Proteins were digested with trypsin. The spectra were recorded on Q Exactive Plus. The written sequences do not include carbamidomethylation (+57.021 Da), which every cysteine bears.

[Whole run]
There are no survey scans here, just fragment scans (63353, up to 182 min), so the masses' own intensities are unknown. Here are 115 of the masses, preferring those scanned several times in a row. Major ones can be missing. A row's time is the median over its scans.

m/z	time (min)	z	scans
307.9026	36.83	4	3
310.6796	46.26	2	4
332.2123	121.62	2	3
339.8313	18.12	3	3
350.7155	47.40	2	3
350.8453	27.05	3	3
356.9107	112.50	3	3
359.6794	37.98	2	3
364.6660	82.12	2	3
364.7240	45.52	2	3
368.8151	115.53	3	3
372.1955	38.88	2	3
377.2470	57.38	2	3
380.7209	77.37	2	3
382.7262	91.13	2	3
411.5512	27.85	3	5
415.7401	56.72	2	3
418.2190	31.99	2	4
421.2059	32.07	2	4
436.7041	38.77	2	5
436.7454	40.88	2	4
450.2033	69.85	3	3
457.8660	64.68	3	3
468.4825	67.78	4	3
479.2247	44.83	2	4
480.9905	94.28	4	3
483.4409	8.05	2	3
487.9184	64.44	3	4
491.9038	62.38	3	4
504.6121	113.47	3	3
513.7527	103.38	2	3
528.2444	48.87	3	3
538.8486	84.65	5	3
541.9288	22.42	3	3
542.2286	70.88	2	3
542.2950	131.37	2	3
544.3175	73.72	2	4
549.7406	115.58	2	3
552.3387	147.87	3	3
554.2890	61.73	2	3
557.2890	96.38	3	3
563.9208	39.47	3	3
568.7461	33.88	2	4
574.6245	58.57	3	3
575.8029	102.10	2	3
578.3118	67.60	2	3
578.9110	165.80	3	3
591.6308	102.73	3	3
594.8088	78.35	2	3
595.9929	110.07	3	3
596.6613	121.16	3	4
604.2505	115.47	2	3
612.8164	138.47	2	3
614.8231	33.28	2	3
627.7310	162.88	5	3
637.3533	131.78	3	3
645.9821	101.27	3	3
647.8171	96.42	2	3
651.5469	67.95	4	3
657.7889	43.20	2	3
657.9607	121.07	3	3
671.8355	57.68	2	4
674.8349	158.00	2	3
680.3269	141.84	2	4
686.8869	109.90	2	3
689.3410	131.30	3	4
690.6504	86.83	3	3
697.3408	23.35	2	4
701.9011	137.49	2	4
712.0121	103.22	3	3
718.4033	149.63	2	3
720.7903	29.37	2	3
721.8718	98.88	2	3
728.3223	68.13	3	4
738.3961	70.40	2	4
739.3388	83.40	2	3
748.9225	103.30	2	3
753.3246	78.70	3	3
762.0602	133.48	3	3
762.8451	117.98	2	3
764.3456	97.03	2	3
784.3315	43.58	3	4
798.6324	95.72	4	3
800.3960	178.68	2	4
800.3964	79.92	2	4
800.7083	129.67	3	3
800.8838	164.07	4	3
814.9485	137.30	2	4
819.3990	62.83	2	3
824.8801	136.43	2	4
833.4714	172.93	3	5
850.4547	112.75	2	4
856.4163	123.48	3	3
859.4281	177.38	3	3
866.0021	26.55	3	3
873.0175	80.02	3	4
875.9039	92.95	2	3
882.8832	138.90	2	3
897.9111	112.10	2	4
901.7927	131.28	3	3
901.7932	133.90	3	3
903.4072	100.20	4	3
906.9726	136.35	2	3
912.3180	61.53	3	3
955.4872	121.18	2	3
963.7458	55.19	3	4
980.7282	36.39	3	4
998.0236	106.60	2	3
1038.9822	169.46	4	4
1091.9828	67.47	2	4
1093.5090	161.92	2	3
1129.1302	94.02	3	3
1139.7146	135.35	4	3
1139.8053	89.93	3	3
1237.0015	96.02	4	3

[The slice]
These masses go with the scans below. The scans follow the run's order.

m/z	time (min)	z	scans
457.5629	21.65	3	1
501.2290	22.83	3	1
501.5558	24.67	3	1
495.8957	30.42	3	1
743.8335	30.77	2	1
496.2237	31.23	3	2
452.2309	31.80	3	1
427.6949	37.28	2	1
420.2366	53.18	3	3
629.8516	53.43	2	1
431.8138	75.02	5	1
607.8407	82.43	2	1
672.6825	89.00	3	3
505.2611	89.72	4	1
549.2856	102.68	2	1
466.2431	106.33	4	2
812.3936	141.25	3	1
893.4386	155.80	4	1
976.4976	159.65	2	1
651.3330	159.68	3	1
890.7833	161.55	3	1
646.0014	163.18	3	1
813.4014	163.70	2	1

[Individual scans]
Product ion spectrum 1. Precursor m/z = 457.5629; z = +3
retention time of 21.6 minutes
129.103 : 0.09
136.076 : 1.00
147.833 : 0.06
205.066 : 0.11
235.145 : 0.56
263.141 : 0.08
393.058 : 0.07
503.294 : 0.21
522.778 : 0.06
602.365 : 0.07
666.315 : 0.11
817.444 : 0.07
Assigned peaks: 503.294 [y4] | 602.365 [y5 +V] | 817.444 [y8 +GSA] | 263.141 [b2 +YV] | 129.103 [y1-H2O] | 235.145 [a2] | 205.066 [internal M[+15.9949]G] | 136.076 [Y immonium]
Rank 1: YVM[+15.9949]GSGSAVNNKK (confidence 90%)

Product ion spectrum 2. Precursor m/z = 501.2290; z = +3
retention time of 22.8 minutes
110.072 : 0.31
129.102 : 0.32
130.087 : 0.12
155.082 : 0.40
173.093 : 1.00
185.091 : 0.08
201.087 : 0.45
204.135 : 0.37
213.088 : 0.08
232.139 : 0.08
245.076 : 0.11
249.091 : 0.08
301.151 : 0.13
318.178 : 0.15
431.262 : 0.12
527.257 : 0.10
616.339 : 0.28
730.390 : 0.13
Assigned peaks: 204.135 [y2 +GK] | 318.178 [y3 +N] | 431.262 [y4 +L] | 616.339 [y6 +AN] | 730.390 [y7 +N] | 527.257 [y10^2+ +GEH] | 201.087 [b2 +AE] | 129.102 [y1-H2O] | 130.087 [y1-NH3] | 301.151 [y3-NH3] | 173.093 [a2] | 249.091 [internal M[+15.9949]T] | 110.072 [H immonium]
Rank 1: AEM[+15.9949]TGEHNANLNGK (confidence 99%)

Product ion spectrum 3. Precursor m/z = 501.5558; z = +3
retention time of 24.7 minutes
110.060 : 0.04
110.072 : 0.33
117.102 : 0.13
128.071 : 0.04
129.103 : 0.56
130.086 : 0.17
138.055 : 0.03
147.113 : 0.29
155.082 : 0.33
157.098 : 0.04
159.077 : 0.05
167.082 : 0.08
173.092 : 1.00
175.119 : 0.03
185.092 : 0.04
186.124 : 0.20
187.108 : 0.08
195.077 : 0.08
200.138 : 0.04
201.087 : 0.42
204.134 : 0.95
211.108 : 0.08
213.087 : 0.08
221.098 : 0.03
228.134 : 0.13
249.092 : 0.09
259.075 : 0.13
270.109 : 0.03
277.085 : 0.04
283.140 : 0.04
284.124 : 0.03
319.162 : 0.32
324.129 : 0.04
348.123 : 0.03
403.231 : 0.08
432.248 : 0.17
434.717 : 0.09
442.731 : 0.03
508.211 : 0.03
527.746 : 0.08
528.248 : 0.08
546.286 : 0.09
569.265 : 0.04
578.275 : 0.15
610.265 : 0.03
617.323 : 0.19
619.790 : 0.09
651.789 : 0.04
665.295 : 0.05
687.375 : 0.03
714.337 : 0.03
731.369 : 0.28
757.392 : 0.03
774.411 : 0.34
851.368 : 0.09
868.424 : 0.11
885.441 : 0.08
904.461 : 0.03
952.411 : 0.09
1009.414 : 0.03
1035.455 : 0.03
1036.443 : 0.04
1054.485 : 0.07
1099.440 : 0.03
Relative to scan 2, the neutral mass is about 0.98 Da heavier. The peaks in common include that scan's b2 and y2. Shifted by that mass, divided by the ion's charge: that scan's y3 to 319.162, y4 to 432.248, y6 to 617.323, y7 to 731.369, y10^2+ to 527.746.
Assigned peaks: 147.113 [y1 +K] | 204.134 [y2 +G] | 319.162 [y3 +N[+0.9840]] | 432.248 [y4 +L] | 546.286 [y5 +N] | 617.323 [y6 +A] | 731.369 [y7 +N] | 868.424 [y8 +H] | 434.717 [y8^2+] | 1054.485 [y10 +GE] | 527.746 [y10^2+] | 578.275 [y11^2+ +T] | 651.789 [y12^2+ +M[+15.9949]] | 201.087 [b2 +AE] | 348.123 [b3 +M[+15.9949]] | 129.103 [y1-H2O] | 130.086 [y1-NH3] | 186.124 [y2-H2O] | 187.108 [y2-NH3] | 714.337 [y7-NH3] | 569.265 [y11-H2O^2+] | 619.790 [y12-CH4SO^2+] | 284.124 [b3-CH4SO] | 173.092 [a2] | 159.077 [internal TG] | 200.138 [internal NL-CO] | 228.134 [internal NL] | 249.092 [internal M[+15.9949]T] | 259.075 [internal EM[+15.9949]-H2O] | 277.085 [internal EM[+15.9949]] | 324.129 [internal GEH] | 110.072 [H immonium] | 528.248 [y10^2+ isotope]
Rank 1: AEM[+15.9949]TGEHNANLN[+0.9840]GK (confidence 99%)

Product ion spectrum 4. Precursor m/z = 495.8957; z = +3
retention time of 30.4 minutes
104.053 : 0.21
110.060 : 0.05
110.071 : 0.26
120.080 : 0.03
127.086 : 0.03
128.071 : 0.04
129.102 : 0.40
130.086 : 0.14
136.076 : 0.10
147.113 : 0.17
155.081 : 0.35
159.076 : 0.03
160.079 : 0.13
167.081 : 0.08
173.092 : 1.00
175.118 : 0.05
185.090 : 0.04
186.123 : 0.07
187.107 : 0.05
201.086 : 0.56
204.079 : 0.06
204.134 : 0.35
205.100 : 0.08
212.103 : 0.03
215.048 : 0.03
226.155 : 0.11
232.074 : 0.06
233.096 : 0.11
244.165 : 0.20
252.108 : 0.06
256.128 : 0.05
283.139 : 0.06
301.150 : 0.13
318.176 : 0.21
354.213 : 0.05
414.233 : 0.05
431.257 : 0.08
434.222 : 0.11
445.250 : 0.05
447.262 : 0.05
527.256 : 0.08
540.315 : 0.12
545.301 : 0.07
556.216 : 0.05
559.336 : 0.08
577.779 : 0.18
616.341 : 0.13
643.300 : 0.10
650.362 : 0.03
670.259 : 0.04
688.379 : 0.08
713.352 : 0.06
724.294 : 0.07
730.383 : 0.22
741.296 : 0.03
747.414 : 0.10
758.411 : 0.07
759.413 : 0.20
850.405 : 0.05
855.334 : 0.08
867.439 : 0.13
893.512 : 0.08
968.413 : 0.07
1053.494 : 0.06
Relative to scan 2, this peptide measures about 16.00 Da lighter. Recurring here: that scan's b2, y2, y3, y4, y6, y7 and y10^2+.
Assigned peaks: 147.113 [y1 +K] | 204.134 [y2 +G] | 318.176 [y3 +N] | 431.257 [y4 +L] | 545.301 [y5 +N] | 616.341 [y6 +A] | 730.383 [y7 +N] | 867.439 [y8 +H] | 434.222 [y8^2+] | 1053.494 [y10 +GE] | 527.256 [y10^2+] | 577.779 [y11^2+ +T] | 643.300 [y12^2+ +M] | 201.086 [b2 +AE] | 129.102 [y1-H2O] | 130.086 [y1-NH3] | 186.123 [y2-H2O] | 187.107 [y2-NH3] | 301.150 [y3-NH3] | 414.233 [y4-NH3] | 713.352 [y7-NH3] | 173.092 [a2] | 159.076 [internal TG] | 205.100 [internal MT-CO] | 233.096 [internal MT] | 252.108 [internal HN] | 104.053 [M immonium] | 110.071 [H immonium]
Rank 1: AEMTGEHNANLNGK (confidence 99%)

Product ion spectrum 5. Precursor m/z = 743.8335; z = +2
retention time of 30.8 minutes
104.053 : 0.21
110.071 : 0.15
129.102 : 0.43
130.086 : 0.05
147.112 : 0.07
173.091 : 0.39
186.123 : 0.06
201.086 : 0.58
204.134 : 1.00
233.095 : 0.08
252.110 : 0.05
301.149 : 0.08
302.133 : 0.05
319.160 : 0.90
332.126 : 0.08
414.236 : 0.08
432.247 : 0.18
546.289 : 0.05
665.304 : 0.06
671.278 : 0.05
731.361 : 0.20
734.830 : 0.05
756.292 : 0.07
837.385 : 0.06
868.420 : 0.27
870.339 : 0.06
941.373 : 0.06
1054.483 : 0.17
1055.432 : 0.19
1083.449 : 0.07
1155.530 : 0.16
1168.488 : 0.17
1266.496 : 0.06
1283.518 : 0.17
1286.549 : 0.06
Relative to scan 4, this peptide measures about 0.99 Da heavier. Shared peaks include that scan's b2, y1 and y2. Moved by the same mass: scan 4's y3 to 319.160, y4 to 432.247, y5 to 546.289, y7 to 731.361, y8 to 868.420.
Assigned peaks: 147.112 [y1 +K] | 204.134 [y2 +G] | 319.160 [y3 +N[+0.9840]] | 432.247 [y4 +L] | 546.289 [y5 +N] | 731.361 [y7 +NA] | 868.420 [y8 +H] | 1054.483 [y10 +GE] | 1155.530 [y11 +T] | 201.086 [b2 +AE] | 332.126 [b3 +M] | 756.292 [b7] | 870.339 [b8 +N] | 941.373 [b9 +A] | 1055.432 [b10 +N] | 1168.488 [b11 +L] | 1283.518 [b12 +N[+0.9840]] | 129.102 [y1-H2O] | 130.086 [y1-NH3] | 186.123 [y2-H2O] | 301.149 [y3-H2O] | 302.133 [y3-NH3] | 1266.496 [b12-NH3] | 173.091 [a2] | 734.830 [prec-H2O^2+] | 233.095 [internal MT] | 252.110 [internal HN] | 104.053 [M immonium] | 110.071 [H immonium]
Rank 1: AEMTGEHNANLN[+0.9840]GK (confidence 99%)

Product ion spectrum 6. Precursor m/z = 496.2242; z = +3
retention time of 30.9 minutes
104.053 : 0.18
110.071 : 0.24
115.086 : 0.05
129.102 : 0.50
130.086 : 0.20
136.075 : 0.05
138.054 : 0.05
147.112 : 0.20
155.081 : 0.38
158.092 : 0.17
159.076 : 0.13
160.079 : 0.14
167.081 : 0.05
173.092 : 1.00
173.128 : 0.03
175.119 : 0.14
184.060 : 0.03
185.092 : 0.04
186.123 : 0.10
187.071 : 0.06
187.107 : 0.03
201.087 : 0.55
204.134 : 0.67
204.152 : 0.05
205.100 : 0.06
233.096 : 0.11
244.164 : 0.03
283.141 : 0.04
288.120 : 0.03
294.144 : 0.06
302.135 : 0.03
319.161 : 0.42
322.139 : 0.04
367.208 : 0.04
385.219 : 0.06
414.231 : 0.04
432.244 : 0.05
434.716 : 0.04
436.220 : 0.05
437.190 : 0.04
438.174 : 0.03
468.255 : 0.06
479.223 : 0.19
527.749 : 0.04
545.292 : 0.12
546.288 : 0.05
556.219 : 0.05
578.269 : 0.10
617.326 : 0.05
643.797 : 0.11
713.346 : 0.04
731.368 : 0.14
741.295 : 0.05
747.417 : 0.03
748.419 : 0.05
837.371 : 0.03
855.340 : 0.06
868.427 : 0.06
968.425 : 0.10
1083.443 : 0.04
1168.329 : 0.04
Same neutral mass as scan 5, in a different charge state and at about the same time. The peaks in common include scan 5's b2, y1, y2, y3, y4, y5, y7 and y8.
Assigned peaks: 147.112 [y1 +K] | 204.134 [y2 +G] | 319.161 [y3 +N[+0.9840]] | 432.244 [y4 +L] | 546.288 [y5 +N] | 617.326 [y6 +A] | 731.368 [y7 +N] | 868.427 [y8 +H] | 434.716 [y8^2+] | 527.749 [y10^2+ +GE] | 578.269 [y11^2+ +T] | 643.797 [y12^2+ +M] | 201.087 [b2 +AE] | 129.102 [y1-H2O] | 130.086 [y1-NH3] | 186.123 [y2-H2O] | 187.107 [y2-NH3] | 302.135 [y3-NH3] | 173.092 [a2] | 159.076 [internal TG] | 187.071 [internal GE] | 205.100 [internal MT-CO] | 233.096 [internal MT] | 288.120 [internal TGE] | 437.190 [internal HNAN] | 438.174 [internal GEHN] | 104.053 [M immonium] | 110.071 [H immonium]
Rank 1: AEMTGEHNANLN[+0.9840]GK (confidence 99%)

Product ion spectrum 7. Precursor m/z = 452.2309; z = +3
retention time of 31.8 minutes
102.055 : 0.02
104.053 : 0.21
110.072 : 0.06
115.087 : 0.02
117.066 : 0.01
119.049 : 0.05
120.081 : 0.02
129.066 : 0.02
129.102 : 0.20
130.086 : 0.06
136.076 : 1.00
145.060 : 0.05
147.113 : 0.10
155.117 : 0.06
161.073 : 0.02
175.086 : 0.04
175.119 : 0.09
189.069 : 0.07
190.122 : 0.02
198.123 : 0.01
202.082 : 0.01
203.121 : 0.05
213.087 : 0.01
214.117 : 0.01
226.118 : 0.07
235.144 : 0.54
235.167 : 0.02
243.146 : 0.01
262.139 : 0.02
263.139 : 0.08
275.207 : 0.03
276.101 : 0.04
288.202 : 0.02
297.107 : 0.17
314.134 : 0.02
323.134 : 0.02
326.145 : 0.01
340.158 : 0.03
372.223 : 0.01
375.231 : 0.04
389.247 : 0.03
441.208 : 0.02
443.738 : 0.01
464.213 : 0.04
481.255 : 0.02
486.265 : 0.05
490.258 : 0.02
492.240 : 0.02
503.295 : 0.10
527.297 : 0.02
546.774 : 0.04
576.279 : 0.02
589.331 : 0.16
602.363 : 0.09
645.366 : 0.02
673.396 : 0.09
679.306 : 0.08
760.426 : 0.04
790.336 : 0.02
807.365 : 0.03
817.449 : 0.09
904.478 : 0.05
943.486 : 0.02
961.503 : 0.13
Against scan 1, this peptide measures about 16.00 Da lighter. Shared peaks include scan 1's b2, y4, y5 and y8.
Assigned peaks: 147.113 [y1 +K] | 275.207 [y2 +K] | 389.247 [y3 +N] | 503.295 [y4 +N] | 602.363 [y5 +V] | 673.396 [y6 +A] | 760.426 [y7 +S] | 817.449 [y8 +G] | 904.478 [y9 +S] | 961.503 [y10 +G] | 481.255 [y10^2+] | 546.774 [y11^2+ +M] | 263.139 [b2 +YV] | 129.102 [y1-H2O] | 130.086 [y1-NH3] | 372.223 [y3-NH3] | 486.265 [y4-NH3] | 443.738 [y9-H2O^2+] | 943.486 [y10-H2O] | 235.144 [a2] | 117.066 [internal GS-CO] | 145.060 [internal GS] | 161.073 [internal MG-CO] | 189.069 [internal MG] | 202.082 [internal GSG] | 214.117 [internal VN] | 243.146 [internal NK] | 276.101 [internal MGS] | 104.053 [M immonium] | 136.076 [Y immonium]
Rank 1: YVMGSGSAVNNKK (confidence 99%)

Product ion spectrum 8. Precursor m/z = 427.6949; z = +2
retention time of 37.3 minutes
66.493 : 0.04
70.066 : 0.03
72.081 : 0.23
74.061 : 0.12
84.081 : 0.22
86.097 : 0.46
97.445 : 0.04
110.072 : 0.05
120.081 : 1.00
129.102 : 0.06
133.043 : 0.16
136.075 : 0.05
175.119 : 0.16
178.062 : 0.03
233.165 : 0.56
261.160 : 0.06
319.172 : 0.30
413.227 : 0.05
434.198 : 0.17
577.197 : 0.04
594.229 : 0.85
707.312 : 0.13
Assigned peaks: 175.119 [y1 +R] | 319.172 [y3 +SG] | 434.198 [y4 +D] | 594.229 [y5 +C] | 707.312 [y6 +L] | 261.160 [b2 +FL] | 577.197 [y5-NH3] | 233.165 [a2] | 86.097 [L/I immonium] | 120.081 [F immonium] | 133.043 [C(cam) immonium]
Rank 1: FLCDSGR (confidence 98%)

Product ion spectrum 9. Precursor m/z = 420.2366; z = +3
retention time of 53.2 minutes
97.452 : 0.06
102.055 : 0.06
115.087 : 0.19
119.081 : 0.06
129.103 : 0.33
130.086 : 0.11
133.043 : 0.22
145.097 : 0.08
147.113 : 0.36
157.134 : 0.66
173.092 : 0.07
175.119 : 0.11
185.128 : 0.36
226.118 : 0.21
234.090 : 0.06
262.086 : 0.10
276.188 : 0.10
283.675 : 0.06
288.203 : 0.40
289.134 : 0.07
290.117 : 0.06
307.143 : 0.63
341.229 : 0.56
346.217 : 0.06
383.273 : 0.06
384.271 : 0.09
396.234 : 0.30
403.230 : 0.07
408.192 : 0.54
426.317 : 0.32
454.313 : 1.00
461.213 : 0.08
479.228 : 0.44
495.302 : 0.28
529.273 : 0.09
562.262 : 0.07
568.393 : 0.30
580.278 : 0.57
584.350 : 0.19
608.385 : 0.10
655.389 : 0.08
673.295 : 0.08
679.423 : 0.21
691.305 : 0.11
Assigned peaks: 147.113 [y1 +K] | 307.143 [y2 +C] | 408.192 [y3 +T] | 479.228 [y4 +A] | 580.278 [y5 +T] | 185.128 [b2 +AL] | 341.229 [b3 +R] | 454.313 [b4 +L] | 276.188 [b5^2+ +P] | 679.423 [b6 +Q] | 129.103 [y1-H2O] | 130.086 [y1-NH3] | 289.134 [y2-H2O] | 290.117 [y2-NH3] | 461.213 [y4-H2O] | 562.262 [y5-H2O] | 691.305 [y6-NH3] | 529.273 [y9-NH3^2+] | 157.134 [a2] | 426.317 [a4] | 145.097 [internal TA-CO] | 173.092 [internal TA] | 226.118 [internal PQ] | 234.090 [internal TC-CO] | 262.086 [internal TC] | 495.302 [internal RLPQ] | 133.043 [C(cam) immonium]
Rank 1: ALRLPQTATCK (confidence 99%)

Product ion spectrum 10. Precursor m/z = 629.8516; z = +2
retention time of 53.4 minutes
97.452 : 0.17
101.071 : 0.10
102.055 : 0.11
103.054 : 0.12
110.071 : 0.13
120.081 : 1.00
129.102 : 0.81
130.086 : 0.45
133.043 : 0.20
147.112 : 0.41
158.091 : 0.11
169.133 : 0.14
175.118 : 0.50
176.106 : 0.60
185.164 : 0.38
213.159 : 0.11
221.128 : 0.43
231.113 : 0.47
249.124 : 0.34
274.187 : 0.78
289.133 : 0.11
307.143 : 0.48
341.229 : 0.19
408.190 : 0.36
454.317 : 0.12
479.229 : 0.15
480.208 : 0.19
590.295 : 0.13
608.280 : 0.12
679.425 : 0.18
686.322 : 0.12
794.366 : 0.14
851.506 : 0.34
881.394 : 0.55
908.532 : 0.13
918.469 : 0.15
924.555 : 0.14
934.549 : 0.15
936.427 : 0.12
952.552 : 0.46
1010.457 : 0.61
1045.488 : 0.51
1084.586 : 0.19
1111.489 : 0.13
The same neutral mass as scan 9, at another charge and at about the same time. Recurring here: scan 9's b3, b4, b6, y1, y2, y3 and y4.
Assigned peaks: 147.112 [y1 +K] | 307.143 [y2 +C] | 408.190 [y3 +T] | 479.229 [y4 +A] | 918.469 [y8] | 341.229 [b3 +ALR] | 454.317 [b4 +L] | 679.425 [b6 +PQ] | 851.506 [b8 +TA] | 952.552 [b9 +T] | 129.102 [y1-H2O] | 130.086 [y1-NH3] | 289.133 [y2-H2O] | 934.549 [b9-H2O] | 924.555 [a9] | 101.071 [Q immonium] | 133.043 [C(cam) immonium]
Rank 1: ALRLPQTATCK (confidence 99%)

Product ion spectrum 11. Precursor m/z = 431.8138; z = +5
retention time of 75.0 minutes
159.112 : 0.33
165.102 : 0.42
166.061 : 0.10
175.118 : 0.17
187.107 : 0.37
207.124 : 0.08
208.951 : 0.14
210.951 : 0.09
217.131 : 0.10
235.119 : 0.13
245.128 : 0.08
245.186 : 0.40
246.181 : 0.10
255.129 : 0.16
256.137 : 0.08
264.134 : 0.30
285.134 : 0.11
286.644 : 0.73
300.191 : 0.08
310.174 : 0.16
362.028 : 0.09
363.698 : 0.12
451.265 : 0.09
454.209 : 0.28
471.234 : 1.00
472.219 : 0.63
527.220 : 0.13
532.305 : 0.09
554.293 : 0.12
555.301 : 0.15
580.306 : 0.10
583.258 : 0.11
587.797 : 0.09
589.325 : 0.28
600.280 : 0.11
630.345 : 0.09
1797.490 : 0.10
Assigned peaks: no ion series assigned
Rank 1: unidentified

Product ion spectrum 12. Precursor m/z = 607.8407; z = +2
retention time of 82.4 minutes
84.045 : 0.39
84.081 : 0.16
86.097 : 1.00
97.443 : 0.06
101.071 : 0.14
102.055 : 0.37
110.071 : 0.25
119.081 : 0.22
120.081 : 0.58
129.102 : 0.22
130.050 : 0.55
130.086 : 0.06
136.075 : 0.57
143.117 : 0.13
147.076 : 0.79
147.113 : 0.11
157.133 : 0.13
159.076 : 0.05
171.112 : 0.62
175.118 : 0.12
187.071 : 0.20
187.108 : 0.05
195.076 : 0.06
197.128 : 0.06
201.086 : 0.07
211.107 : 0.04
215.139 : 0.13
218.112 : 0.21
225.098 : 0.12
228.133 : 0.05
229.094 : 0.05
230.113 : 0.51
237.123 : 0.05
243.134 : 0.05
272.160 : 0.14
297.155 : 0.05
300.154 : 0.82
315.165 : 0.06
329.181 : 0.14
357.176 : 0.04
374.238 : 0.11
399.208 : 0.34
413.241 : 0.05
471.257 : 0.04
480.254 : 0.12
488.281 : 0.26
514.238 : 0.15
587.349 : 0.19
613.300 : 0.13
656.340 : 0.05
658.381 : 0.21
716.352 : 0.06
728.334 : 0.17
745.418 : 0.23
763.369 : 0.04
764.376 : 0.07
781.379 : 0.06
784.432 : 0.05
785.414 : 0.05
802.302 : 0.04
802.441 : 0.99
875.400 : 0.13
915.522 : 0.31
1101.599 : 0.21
Assigned peaks: 147.113 [y1 +K] | 374.238 [y3 +NL] | 488.281 [y4 +N] | 587.349 [y5 +V] | 658.381 [y6 +A] | 745.418 [y7 +S] | 802.441 [y8 +G] | 915.522 [y9 +L] | 171.112 [b2 +LG] | 300.154 [b3 +E] | 413.241 [b4 +L] | 129.102 [y1-H2O] | 130.086 [y1-NH3] | 471.257 [y4-NH3] | 784.432 [y8-H2O] | 785.414 [y8-NH3] | 143.117 [a2] | 272.160 [a3] | 159.076 [internal SA] | 187.071 [internal GE] | 215.139 [internal EL-CO] | 228.133 [internal NL] | 229.094 [internal NN] | 243.134 [internal EL] | 315.165 [internal GSAV] | 329.181 [internal LGSA] | 357.176 [internal GELG] | 84.045 [E-H2O immonium] | 84.081 [K-NH3 immonium] | 86.097 [L/I immonium] | 102.055 [E immonium]
Rank 1: LGELGSAVNNLK (confidence 99%)

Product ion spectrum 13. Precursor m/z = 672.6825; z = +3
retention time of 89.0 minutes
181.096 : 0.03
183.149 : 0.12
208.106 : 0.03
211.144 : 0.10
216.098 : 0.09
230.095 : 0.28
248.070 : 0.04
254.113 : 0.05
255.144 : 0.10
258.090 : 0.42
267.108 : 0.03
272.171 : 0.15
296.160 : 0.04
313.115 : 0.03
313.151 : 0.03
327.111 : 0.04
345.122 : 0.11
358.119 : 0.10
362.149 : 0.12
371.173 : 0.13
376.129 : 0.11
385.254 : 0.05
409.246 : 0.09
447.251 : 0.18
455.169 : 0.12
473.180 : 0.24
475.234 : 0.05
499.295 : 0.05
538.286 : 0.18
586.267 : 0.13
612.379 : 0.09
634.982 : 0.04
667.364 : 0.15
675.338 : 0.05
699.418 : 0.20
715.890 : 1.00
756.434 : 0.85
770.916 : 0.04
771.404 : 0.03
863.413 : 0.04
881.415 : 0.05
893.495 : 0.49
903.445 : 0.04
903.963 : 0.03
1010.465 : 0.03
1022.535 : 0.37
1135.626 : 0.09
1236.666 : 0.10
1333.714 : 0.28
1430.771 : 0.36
Assigned peaks: 272.171 [y2 +PR] | 385.254 [y3 +L] | 499.295 [y4 +N] | 612.379 [y5 +I] | 699.418 [y6 +S] | 756.434 [y7 +G] | 893.495 [y8 +H] | 447.251 [y8^2+] | 1022.535 [y9 +E] | 1135.626 [y10 +I] | 1236.666 [y11 +T] | 1333.714 [y12 +P] | 667.364 [y12^2+] | 1430.771 [y13 +P] | 715.890 [y13^2+] | 903.445 [y16^2+ +CSQ] | 634.982 [y17^3+ +P] | 211.144 [b2 +IP] | 371.173 [b3 +C] | 586.267 [b5 +SQ] | 881.415 [b8 +PPT] | 255.144 [y2-NH3] | 770.916 [y14-H2O^2+] | 771.404 [y14-NH3^2+] | 863.413 [b8-H2O] | 183.149 [a2] | 216.098 [internal SQ] | 230.095 [internal PC-CO] | 248.070 [internal CS] | 258.090 [internal PC] | 267.108 [internal EH] | 296.160 [internal PPT] | 313.151 [internal SQP] | 327.111 [internal PCS-H2O] | 345.122 [internal PCS] | 358.119 [internal CSQ-H2O] | 376.129 [internal CSQ] | 409.246 [internal PPTI] | 473.180 [internal PCSQ] | 538.286 [internal PPTIE]
Rank 1: IPCSQPPTIEHGSINLPR (confidence 99%)

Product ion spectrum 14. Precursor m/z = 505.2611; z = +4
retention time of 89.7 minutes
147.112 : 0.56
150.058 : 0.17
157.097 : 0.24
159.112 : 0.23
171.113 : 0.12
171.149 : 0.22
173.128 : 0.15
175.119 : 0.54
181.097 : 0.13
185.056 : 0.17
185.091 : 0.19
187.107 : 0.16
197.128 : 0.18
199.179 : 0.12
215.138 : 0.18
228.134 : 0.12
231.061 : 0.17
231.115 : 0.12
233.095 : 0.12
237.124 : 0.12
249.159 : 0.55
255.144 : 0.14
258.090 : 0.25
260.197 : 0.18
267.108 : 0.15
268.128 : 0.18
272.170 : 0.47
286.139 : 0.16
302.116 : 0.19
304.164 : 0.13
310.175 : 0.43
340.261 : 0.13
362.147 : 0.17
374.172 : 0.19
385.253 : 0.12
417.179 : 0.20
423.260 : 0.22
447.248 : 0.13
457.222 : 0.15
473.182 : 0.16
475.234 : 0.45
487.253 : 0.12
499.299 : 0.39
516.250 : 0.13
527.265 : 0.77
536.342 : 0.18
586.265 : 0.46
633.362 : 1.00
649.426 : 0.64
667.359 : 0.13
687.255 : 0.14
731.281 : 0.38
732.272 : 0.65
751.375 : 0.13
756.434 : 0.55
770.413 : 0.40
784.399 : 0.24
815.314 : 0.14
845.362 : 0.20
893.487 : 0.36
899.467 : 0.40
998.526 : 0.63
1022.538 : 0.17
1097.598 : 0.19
Assigned peaks: 175.119 [y1 +R] | 272.170 [y2 +P] | 385.253 [y3 +L] | 499.299 [y4 +N] | 756.434 [y7 +GSI] | 893.487 [y8 +H] | 447.248 [y8^2+] | 1022.538 [y9 +E] | 667.359 [y12^2+ +PTI] | 255.144 [y2-NH3]
Rank 1: IPCSQ[+0.9840]PPTIEHGSINLPR selected as M+1 (confidence 55%); or IPCSQPPTIEHGSINLPR selected as M+2 (confidence 35%)
The 1 Da shift has two readings: isotope or deamidation.

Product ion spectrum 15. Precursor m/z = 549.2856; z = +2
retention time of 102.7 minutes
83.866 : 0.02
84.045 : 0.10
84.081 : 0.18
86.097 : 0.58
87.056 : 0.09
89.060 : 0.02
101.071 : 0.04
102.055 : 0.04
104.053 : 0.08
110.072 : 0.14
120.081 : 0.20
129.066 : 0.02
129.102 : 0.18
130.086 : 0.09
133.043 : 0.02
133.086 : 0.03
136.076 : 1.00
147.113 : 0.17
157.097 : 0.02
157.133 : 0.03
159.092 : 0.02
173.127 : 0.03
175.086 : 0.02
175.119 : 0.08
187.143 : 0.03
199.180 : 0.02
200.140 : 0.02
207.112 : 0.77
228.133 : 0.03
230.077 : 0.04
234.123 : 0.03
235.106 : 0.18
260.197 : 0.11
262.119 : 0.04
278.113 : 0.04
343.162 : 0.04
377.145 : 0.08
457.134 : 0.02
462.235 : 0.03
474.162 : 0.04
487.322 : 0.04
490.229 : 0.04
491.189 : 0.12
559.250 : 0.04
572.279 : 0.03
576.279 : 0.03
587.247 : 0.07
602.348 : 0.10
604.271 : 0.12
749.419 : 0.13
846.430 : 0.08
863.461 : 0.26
Assigned peaks: 147.113 [y1 +K] | 260.197 [y2 +I] | 487.322 [y4 +NI] | 602.348 [y5 +D] | 749.419 [y6 +F] | 863.461 [y7 +N] | 235.106 [b2 +AY] | 129.102 [y1-H2O] | 130.086 [y1-NH3] | 846.430 [y7-NH3] | 207.112 [a2] | 200.140 [internal NI-CO] | 228.133 [internal NI] | 230.077 [internal DN] | 234.123 [internal NF-CO] | 262.119 [internal NF] | 278.113 [internal YN] | 343.162 [internal DNI] | 377.145 [internal NFD] | 490.229 [internal FDNI] | 491.189 [internal NFDN] | 84.081 [K-NH3 immonium] | 86.097 [L/I immonium] | 87.056 [N immonium] | 120.081 [F immonium] | 136.076 [Y immonium]
Rank 1: AYNFDNIIK (confidence 99%)

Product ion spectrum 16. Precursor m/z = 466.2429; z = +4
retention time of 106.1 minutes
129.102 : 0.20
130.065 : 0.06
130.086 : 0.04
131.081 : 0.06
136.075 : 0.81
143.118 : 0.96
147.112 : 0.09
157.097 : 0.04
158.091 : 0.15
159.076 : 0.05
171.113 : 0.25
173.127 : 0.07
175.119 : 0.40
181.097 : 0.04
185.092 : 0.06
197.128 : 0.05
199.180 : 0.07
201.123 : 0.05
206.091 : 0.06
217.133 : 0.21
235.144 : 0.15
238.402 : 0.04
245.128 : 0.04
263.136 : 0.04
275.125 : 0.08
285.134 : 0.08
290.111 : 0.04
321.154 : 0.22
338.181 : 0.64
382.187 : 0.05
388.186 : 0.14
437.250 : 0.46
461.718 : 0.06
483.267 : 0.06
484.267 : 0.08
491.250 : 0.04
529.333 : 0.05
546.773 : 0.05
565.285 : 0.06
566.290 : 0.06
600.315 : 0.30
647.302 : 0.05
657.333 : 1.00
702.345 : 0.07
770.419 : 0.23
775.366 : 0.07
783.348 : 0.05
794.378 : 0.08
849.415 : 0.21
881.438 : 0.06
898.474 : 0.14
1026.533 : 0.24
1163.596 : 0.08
Assigned peaks: 175.119 [y1 +R] | 338.181 [y2 +Y] | 437.250 [y3 +V] | 600.315 [y4 +Y] | 657.333 [y5 +G] | 770.419 [y6 +I] | 898.474 [y7 +Q] | 1026.533 [y8 +Q] | 1163.596 [y9 +H] | 171.113 [b2 +GL] | 546.773 [b9^2+] | 158.091 [y1-NH3] | 321.154 [y2-NH3] | 143.118 [a2] | 217.133 [internal FP-CO] | 245.128 [internal FP] | 275.125 [internal HH] | 285.134 [internal FH] | 382.187 [internal PFH] | 647.302 [internal PFHHQ] | 775.366 [internal PFHHQQ] | 136.075 [Y immonium]
Rank 1: GLFPFHHQQIGYVYR (confidence 99%)

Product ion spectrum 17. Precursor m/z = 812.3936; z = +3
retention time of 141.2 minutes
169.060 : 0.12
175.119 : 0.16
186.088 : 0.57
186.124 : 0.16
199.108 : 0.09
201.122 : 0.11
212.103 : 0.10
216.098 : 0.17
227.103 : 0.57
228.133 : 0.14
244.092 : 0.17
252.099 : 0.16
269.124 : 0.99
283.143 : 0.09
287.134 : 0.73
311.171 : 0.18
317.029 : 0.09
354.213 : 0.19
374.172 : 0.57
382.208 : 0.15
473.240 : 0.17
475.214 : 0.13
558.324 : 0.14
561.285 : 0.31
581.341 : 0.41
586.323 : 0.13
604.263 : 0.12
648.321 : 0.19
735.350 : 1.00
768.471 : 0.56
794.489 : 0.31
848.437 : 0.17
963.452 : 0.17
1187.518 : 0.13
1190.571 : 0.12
Assigned peaks: 561.285 [y5] | 648.321 [y6 +S] | 735.350 [y7 +S] | 848.437 [y8 +I] | 963.452 [y9 +D] | 186.088 [b2 +GQ] | 287.134 [b3 +T] | 169.060 [b2-NH3] | 269.124 [b3-H2O] | 382.208 [b4-H2O] | 186.124 [internal GK] | 199.108 [internal PE-CO] | 201.122 [internal IS] | 216.098 [internal NE-CO] | 227.103 [internal PE] | 228.133 [internal LN] | 244.092 [internal NE] | 374.172 [internal PEF] | 473.240 [internal PEFV] | 586.323 [internal PEFVL]
Rank 1: GQTLPEFVLNENEDISSGKDEL selected as M+1 (confidence 90%)

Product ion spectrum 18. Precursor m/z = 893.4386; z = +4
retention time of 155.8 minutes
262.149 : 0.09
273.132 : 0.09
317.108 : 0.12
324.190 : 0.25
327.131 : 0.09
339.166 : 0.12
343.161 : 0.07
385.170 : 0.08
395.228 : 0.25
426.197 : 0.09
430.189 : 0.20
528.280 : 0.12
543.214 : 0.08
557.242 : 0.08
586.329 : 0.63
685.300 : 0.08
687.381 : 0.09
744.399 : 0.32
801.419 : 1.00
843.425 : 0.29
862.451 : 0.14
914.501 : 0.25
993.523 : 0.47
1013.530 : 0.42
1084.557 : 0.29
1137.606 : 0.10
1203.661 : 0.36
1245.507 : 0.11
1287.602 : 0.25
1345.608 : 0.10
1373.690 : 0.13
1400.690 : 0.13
Assigned peaks: 262.149 [y2 +SR] | 586.329 [y5 +PVQ] | 687.381 [y6 +T] | 744.399 [y7 +G] | 801.419 [y8 +G] | 914.501 [y9 +L] | 1287.602 [y12 +DEE] | 1400.690 [y13 +L] | 557.242 [b5] | 685.300 [b6 +Q] | 1245.507 [b11] | 273.132 [a2]
Rank 1: NWQGAQSTQDEVAASAILTAQLDEELGGTPVQSR (confidence 90%)

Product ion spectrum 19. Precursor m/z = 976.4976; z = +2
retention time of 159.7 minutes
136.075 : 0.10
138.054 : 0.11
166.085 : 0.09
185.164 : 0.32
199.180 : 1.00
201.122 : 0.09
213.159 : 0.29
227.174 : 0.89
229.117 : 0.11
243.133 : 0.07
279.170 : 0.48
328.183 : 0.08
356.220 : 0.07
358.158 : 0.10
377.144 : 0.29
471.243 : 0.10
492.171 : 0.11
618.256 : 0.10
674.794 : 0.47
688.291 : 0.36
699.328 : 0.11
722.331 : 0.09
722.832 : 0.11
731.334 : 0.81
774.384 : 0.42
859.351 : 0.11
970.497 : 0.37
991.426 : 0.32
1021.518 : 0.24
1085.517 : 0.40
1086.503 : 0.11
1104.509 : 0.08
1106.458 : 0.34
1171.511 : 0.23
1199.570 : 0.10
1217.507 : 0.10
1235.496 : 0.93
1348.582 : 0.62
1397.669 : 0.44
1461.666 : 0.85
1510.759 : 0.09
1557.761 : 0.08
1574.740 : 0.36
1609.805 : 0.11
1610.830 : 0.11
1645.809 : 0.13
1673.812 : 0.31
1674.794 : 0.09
Assigned peaks: 166.085 [y1 +F] | 279.170 [y2 +L] | 227.174 [b2 +IL] | 356.220 [b3 +E] | 471.243 [b4 +D] | 774.384 [b6 +M[+15.9949]R] | 970.497 [b8 +PV] | 1085.517 [b9 +D] | 1199.570 [b10 +N] | 1461.666 [b12 +FD] | 731.334 [b12^2+] | 1574.740 [b13 +L] | 1673.812 [b14 +V] | 1397.669 [b12-CH4SO] | 722.331 [b12-H2O^2+] | 722.832 [b12-NH3^2+] | 1609.805 [b14-CH4SO] | 199.180 [a2] | 1645.809 [a14] | 185.164 [internal LV-CO] | 201.122 [internal DL-CO] | 213.159 [internal LV] | 229.117 [internal DL] | 243.133 [internal LE] | 328.183 [internal DLV] | 358.158 [internal LED] | 377.144 [internal DNF] | 492.171 [internal DNFD] | 688.291 [internal PVDNFD]
Rank 1: ILEDM[+15.9949]RPVDNFDLVLF (confidence 99%)

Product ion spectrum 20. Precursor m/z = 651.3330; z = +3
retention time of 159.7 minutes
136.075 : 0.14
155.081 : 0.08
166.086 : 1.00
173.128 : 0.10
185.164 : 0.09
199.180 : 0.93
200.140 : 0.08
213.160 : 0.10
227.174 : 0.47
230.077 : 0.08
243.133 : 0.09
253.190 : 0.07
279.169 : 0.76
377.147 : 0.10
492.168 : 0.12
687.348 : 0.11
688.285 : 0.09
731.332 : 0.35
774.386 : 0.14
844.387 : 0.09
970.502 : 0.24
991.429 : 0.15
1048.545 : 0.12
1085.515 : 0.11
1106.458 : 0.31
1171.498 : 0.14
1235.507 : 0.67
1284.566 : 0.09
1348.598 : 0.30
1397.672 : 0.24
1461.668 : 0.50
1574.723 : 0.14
The same neutral mass as scan 19, at another charge and at about the same time. Recurring here: scan 19's b6, b8, b9, b12, b12^2+, b13, y1 and y2.
Assigned peaks: 166.086 [y1 +F] | 279.169 [y2 +L] | 227.174 [b2 +IL] | 774.386 [b6] | 970.502 [b8 +PV] | 1085.515 [b9 +D] | 1461.668 [b12 +NFD] | 731.332 [b12^2+] | 1574.723 [b13 +L] | 1397.672 [b12-CH4SO] | 199.180 [a2] | 185.164 [internal LV-CO] | 213.160 [internal LV] | 230.077 [internal DN] | 243.133 [internal LE] | 377.147 [internal DNF] | 492.168 [internal DNFD]
Rank 1: ILEDM[+15.9949]RPVDNFDLVLF (confidence 99%)

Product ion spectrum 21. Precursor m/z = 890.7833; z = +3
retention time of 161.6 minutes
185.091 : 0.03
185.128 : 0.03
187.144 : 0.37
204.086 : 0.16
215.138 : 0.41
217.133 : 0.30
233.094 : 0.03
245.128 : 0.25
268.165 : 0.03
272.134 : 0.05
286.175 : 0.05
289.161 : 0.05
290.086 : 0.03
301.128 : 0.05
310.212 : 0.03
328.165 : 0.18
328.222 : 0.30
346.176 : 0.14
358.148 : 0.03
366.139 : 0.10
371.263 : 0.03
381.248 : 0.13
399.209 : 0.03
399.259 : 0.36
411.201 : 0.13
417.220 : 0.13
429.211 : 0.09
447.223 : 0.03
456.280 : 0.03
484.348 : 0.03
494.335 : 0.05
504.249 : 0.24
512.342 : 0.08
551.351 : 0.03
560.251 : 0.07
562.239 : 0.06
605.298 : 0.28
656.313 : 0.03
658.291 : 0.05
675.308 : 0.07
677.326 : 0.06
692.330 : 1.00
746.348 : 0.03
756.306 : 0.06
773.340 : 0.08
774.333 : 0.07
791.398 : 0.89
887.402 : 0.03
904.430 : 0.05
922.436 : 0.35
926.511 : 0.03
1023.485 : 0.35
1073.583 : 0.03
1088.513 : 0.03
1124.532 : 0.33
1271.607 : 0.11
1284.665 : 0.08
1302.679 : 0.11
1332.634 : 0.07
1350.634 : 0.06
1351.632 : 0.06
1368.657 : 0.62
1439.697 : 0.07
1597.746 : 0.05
Assigned peaks: 289.161 [y2 +NR] | 417.220 [y3 +Q] | 504.249 [y4 +S] | 605.298 [y5 +T] | 692.330 [y6 +S] | 791.398 [y7 +V] | 922.436 [y8 +M] | 1023.485 [y9 +T] | 1124.532 [y10 +T] | 1271.607 [y11 +F] | 1368.657 [y12 +P] | 1439.697 [y13 +A] | 1597.746 [y15 +GT] | 215.138 [b2 +TL] | 328.222 [b3 +L] | 399.259 [b4 +A] | 512.342 [b5 +I] | 926.511 [b9] | 1073.583 [b10 +F] | 1302.679 [b13 +GTA] | 272.134 [y2-NH3] | 399.209 [y3-H2O] | 675.308 [y6-NH3] | 904.430 [y8-H2O] | 1350.634 [y12-H2O] | 1351.632 [y12-NH3] | 310.212 [b3-H2O] | 381.248 [b4-H2O] | 494.335 [b5-H2O] | 551.351 [b6-H2O] | 1284.665 [b13-H2O] | 187.144 [a2] | 371.263 [a4] | 484.348 [a5] | 185.128 [internal LA] | 217.133 [internal PF-CO] | 233.094 [internal TM] | 245.128 [internal PF] | 301.128 [internal WN] | 328.165 [internal PFT-H2O] | 346.176 [internal PFT] | 358.148 [internal GWN] | 447.223 [internal PFTT] | 677.326 [internal PFTTMV]
Rank 1: TLLAIGGWNFGTAPFTTMVSTSQNR (confidence 99%)

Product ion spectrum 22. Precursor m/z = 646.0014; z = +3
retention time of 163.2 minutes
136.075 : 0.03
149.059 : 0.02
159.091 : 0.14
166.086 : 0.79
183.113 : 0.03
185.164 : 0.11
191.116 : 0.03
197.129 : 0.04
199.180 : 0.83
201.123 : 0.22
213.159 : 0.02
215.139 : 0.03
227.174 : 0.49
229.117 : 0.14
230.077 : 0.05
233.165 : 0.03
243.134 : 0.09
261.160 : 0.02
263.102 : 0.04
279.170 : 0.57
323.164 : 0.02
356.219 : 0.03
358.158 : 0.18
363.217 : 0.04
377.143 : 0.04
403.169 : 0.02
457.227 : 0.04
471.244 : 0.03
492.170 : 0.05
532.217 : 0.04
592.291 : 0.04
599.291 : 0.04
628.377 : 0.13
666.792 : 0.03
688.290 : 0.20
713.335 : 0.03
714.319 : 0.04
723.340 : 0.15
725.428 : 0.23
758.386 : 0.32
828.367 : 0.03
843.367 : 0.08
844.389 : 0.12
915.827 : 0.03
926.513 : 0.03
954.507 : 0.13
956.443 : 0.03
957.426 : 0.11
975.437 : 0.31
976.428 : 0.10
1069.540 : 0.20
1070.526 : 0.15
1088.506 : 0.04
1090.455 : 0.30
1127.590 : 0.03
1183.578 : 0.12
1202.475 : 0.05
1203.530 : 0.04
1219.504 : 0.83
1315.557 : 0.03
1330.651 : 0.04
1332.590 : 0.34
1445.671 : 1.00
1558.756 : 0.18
Against scan 20, this peptide measures about 15.99 Da lighter. The peaks in common include scan 20's b2, y1 and y2. Shifted by that mass, divided by the ion's charge: scan 20's b6 to 758.386, b8 to 954.507, b9 to 1069.540, b12 to 1445.671, b12^2+ to 723.340.
Assigned peaks: 166.086 [y1 +F] | 279.170 [y2 +L] | 227.174 [b2 +IL] | 356.219 [b3 +E] | 471.244 [b4 +D] | 758.386 [b6 +MR] | 954.507 [b8 +PV] | 1069.540 [b9 +D] | 1183.578 [b10 +N] | 592.291 [b10^2+] | 1330.651 [b11 +F] | 1445.671 [b12 +D] | 723.340 [b12^2+] | 1558.756 [b13 +L] | 261.160 [y2-H2O] | 199.180 [a2] | 926.513 [a8] | 185.164 [internal LV-CO] | 197.129 [internal PV] | 201.123 [internal DL-CO] | 213.159 [internal LV] | 215.139 [internal LE-CO] | 229.117 [internal DL] | 230.077 [internal DN] | 243.134 [internal LE] | 263.102 [internal FD] | 358.158 [internal LED] | 377.143 [internal DNF] | 492.170 [internal DNFD] | 532.217 [internal EDMR] | 688.290 [internal PVDNFD]
Rank 1: ILEDMRPVDNFDLVLF (confidence 99%)

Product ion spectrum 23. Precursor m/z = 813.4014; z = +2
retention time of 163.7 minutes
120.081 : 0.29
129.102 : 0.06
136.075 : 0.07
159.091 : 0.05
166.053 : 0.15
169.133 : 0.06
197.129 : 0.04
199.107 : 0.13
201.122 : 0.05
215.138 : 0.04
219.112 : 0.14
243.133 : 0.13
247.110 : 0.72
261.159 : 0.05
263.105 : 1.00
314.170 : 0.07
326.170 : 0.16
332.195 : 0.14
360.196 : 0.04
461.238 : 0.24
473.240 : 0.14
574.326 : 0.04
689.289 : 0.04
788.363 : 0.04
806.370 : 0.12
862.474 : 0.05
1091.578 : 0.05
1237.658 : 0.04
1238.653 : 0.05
Assigned peaks: 166.053 [y1 +M[+15.9949]] | 263.105 [y2 +P] | 219.112 [b2 +FA] | 332.195 [b3 +L] | 461.238 [b4 +E] | 574.326 [b5 +I] | 199.107 [y2-CH4SO] | 169.133 [internal PV-CO] | 197.129 [internal PV] | 215.138 [internal LE-CO] | 243.133 [internal LE] | 314.170 [internal ALE] | 326.170 [internal PVE] | 473.240 [internal PVEF] | 120.081 [F immonium]
Rank 1: FALEIPVEFSMVPM[+15.9949] (confidence 75%); or FALEIPVEFSM[+15.9949]VPM (confidence 15%)
Same sequence; the site is what is uncertain.

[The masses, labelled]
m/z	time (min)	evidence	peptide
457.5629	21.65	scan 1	YVM[+15.9949]GSGSAVNNKK
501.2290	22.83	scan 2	AEM[+15.9949]TGEHNANLNGK
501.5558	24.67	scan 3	AEM[+15.9949]TGEHNANLN[+0.9840]GK
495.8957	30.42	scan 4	AEMTGEHNANLNGK
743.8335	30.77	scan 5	AEMTGEHNANLN[+0.9840]GK
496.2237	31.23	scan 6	AEMTGEHNANLN[+0.9840]GK
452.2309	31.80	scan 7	YVMGSGSAVNNKK
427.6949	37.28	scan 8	FLCDSGR
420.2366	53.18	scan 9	ALRLPQTATCK
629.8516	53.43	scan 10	ALRLPQTATCK
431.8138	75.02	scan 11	not assigned
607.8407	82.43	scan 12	LGELGSAVNNLK
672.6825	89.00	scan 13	IPCSQPPTIEHGSINLPR
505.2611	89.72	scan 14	IPCSQ[+0.9840]PPTIEHGSINLPR selected as M+1 (uncertain)
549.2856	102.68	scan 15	AYNFDNIIK
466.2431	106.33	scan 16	GLFPFHHQQIGYVYR
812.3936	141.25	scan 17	GQTLPEFVLNENEDISSGKDEL selected as M+1
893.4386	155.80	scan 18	NWQGAQSTQDEVAASAILTAQLDEELGGTPVQSR
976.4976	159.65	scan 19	ILEDM[+15.9949]RPVDNFDLVLF
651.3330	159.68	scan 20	ILEDM[+15.9949]RPVDNFDLVLF
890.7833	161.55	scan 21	TLLAIGGWNFGTAPFTTMVSTSQNR
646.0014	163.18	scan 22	ILEDMRPVDNFDLVLF
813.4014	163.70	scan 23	FALEIPVEFSMVPM[+15.9949] (site uncertain)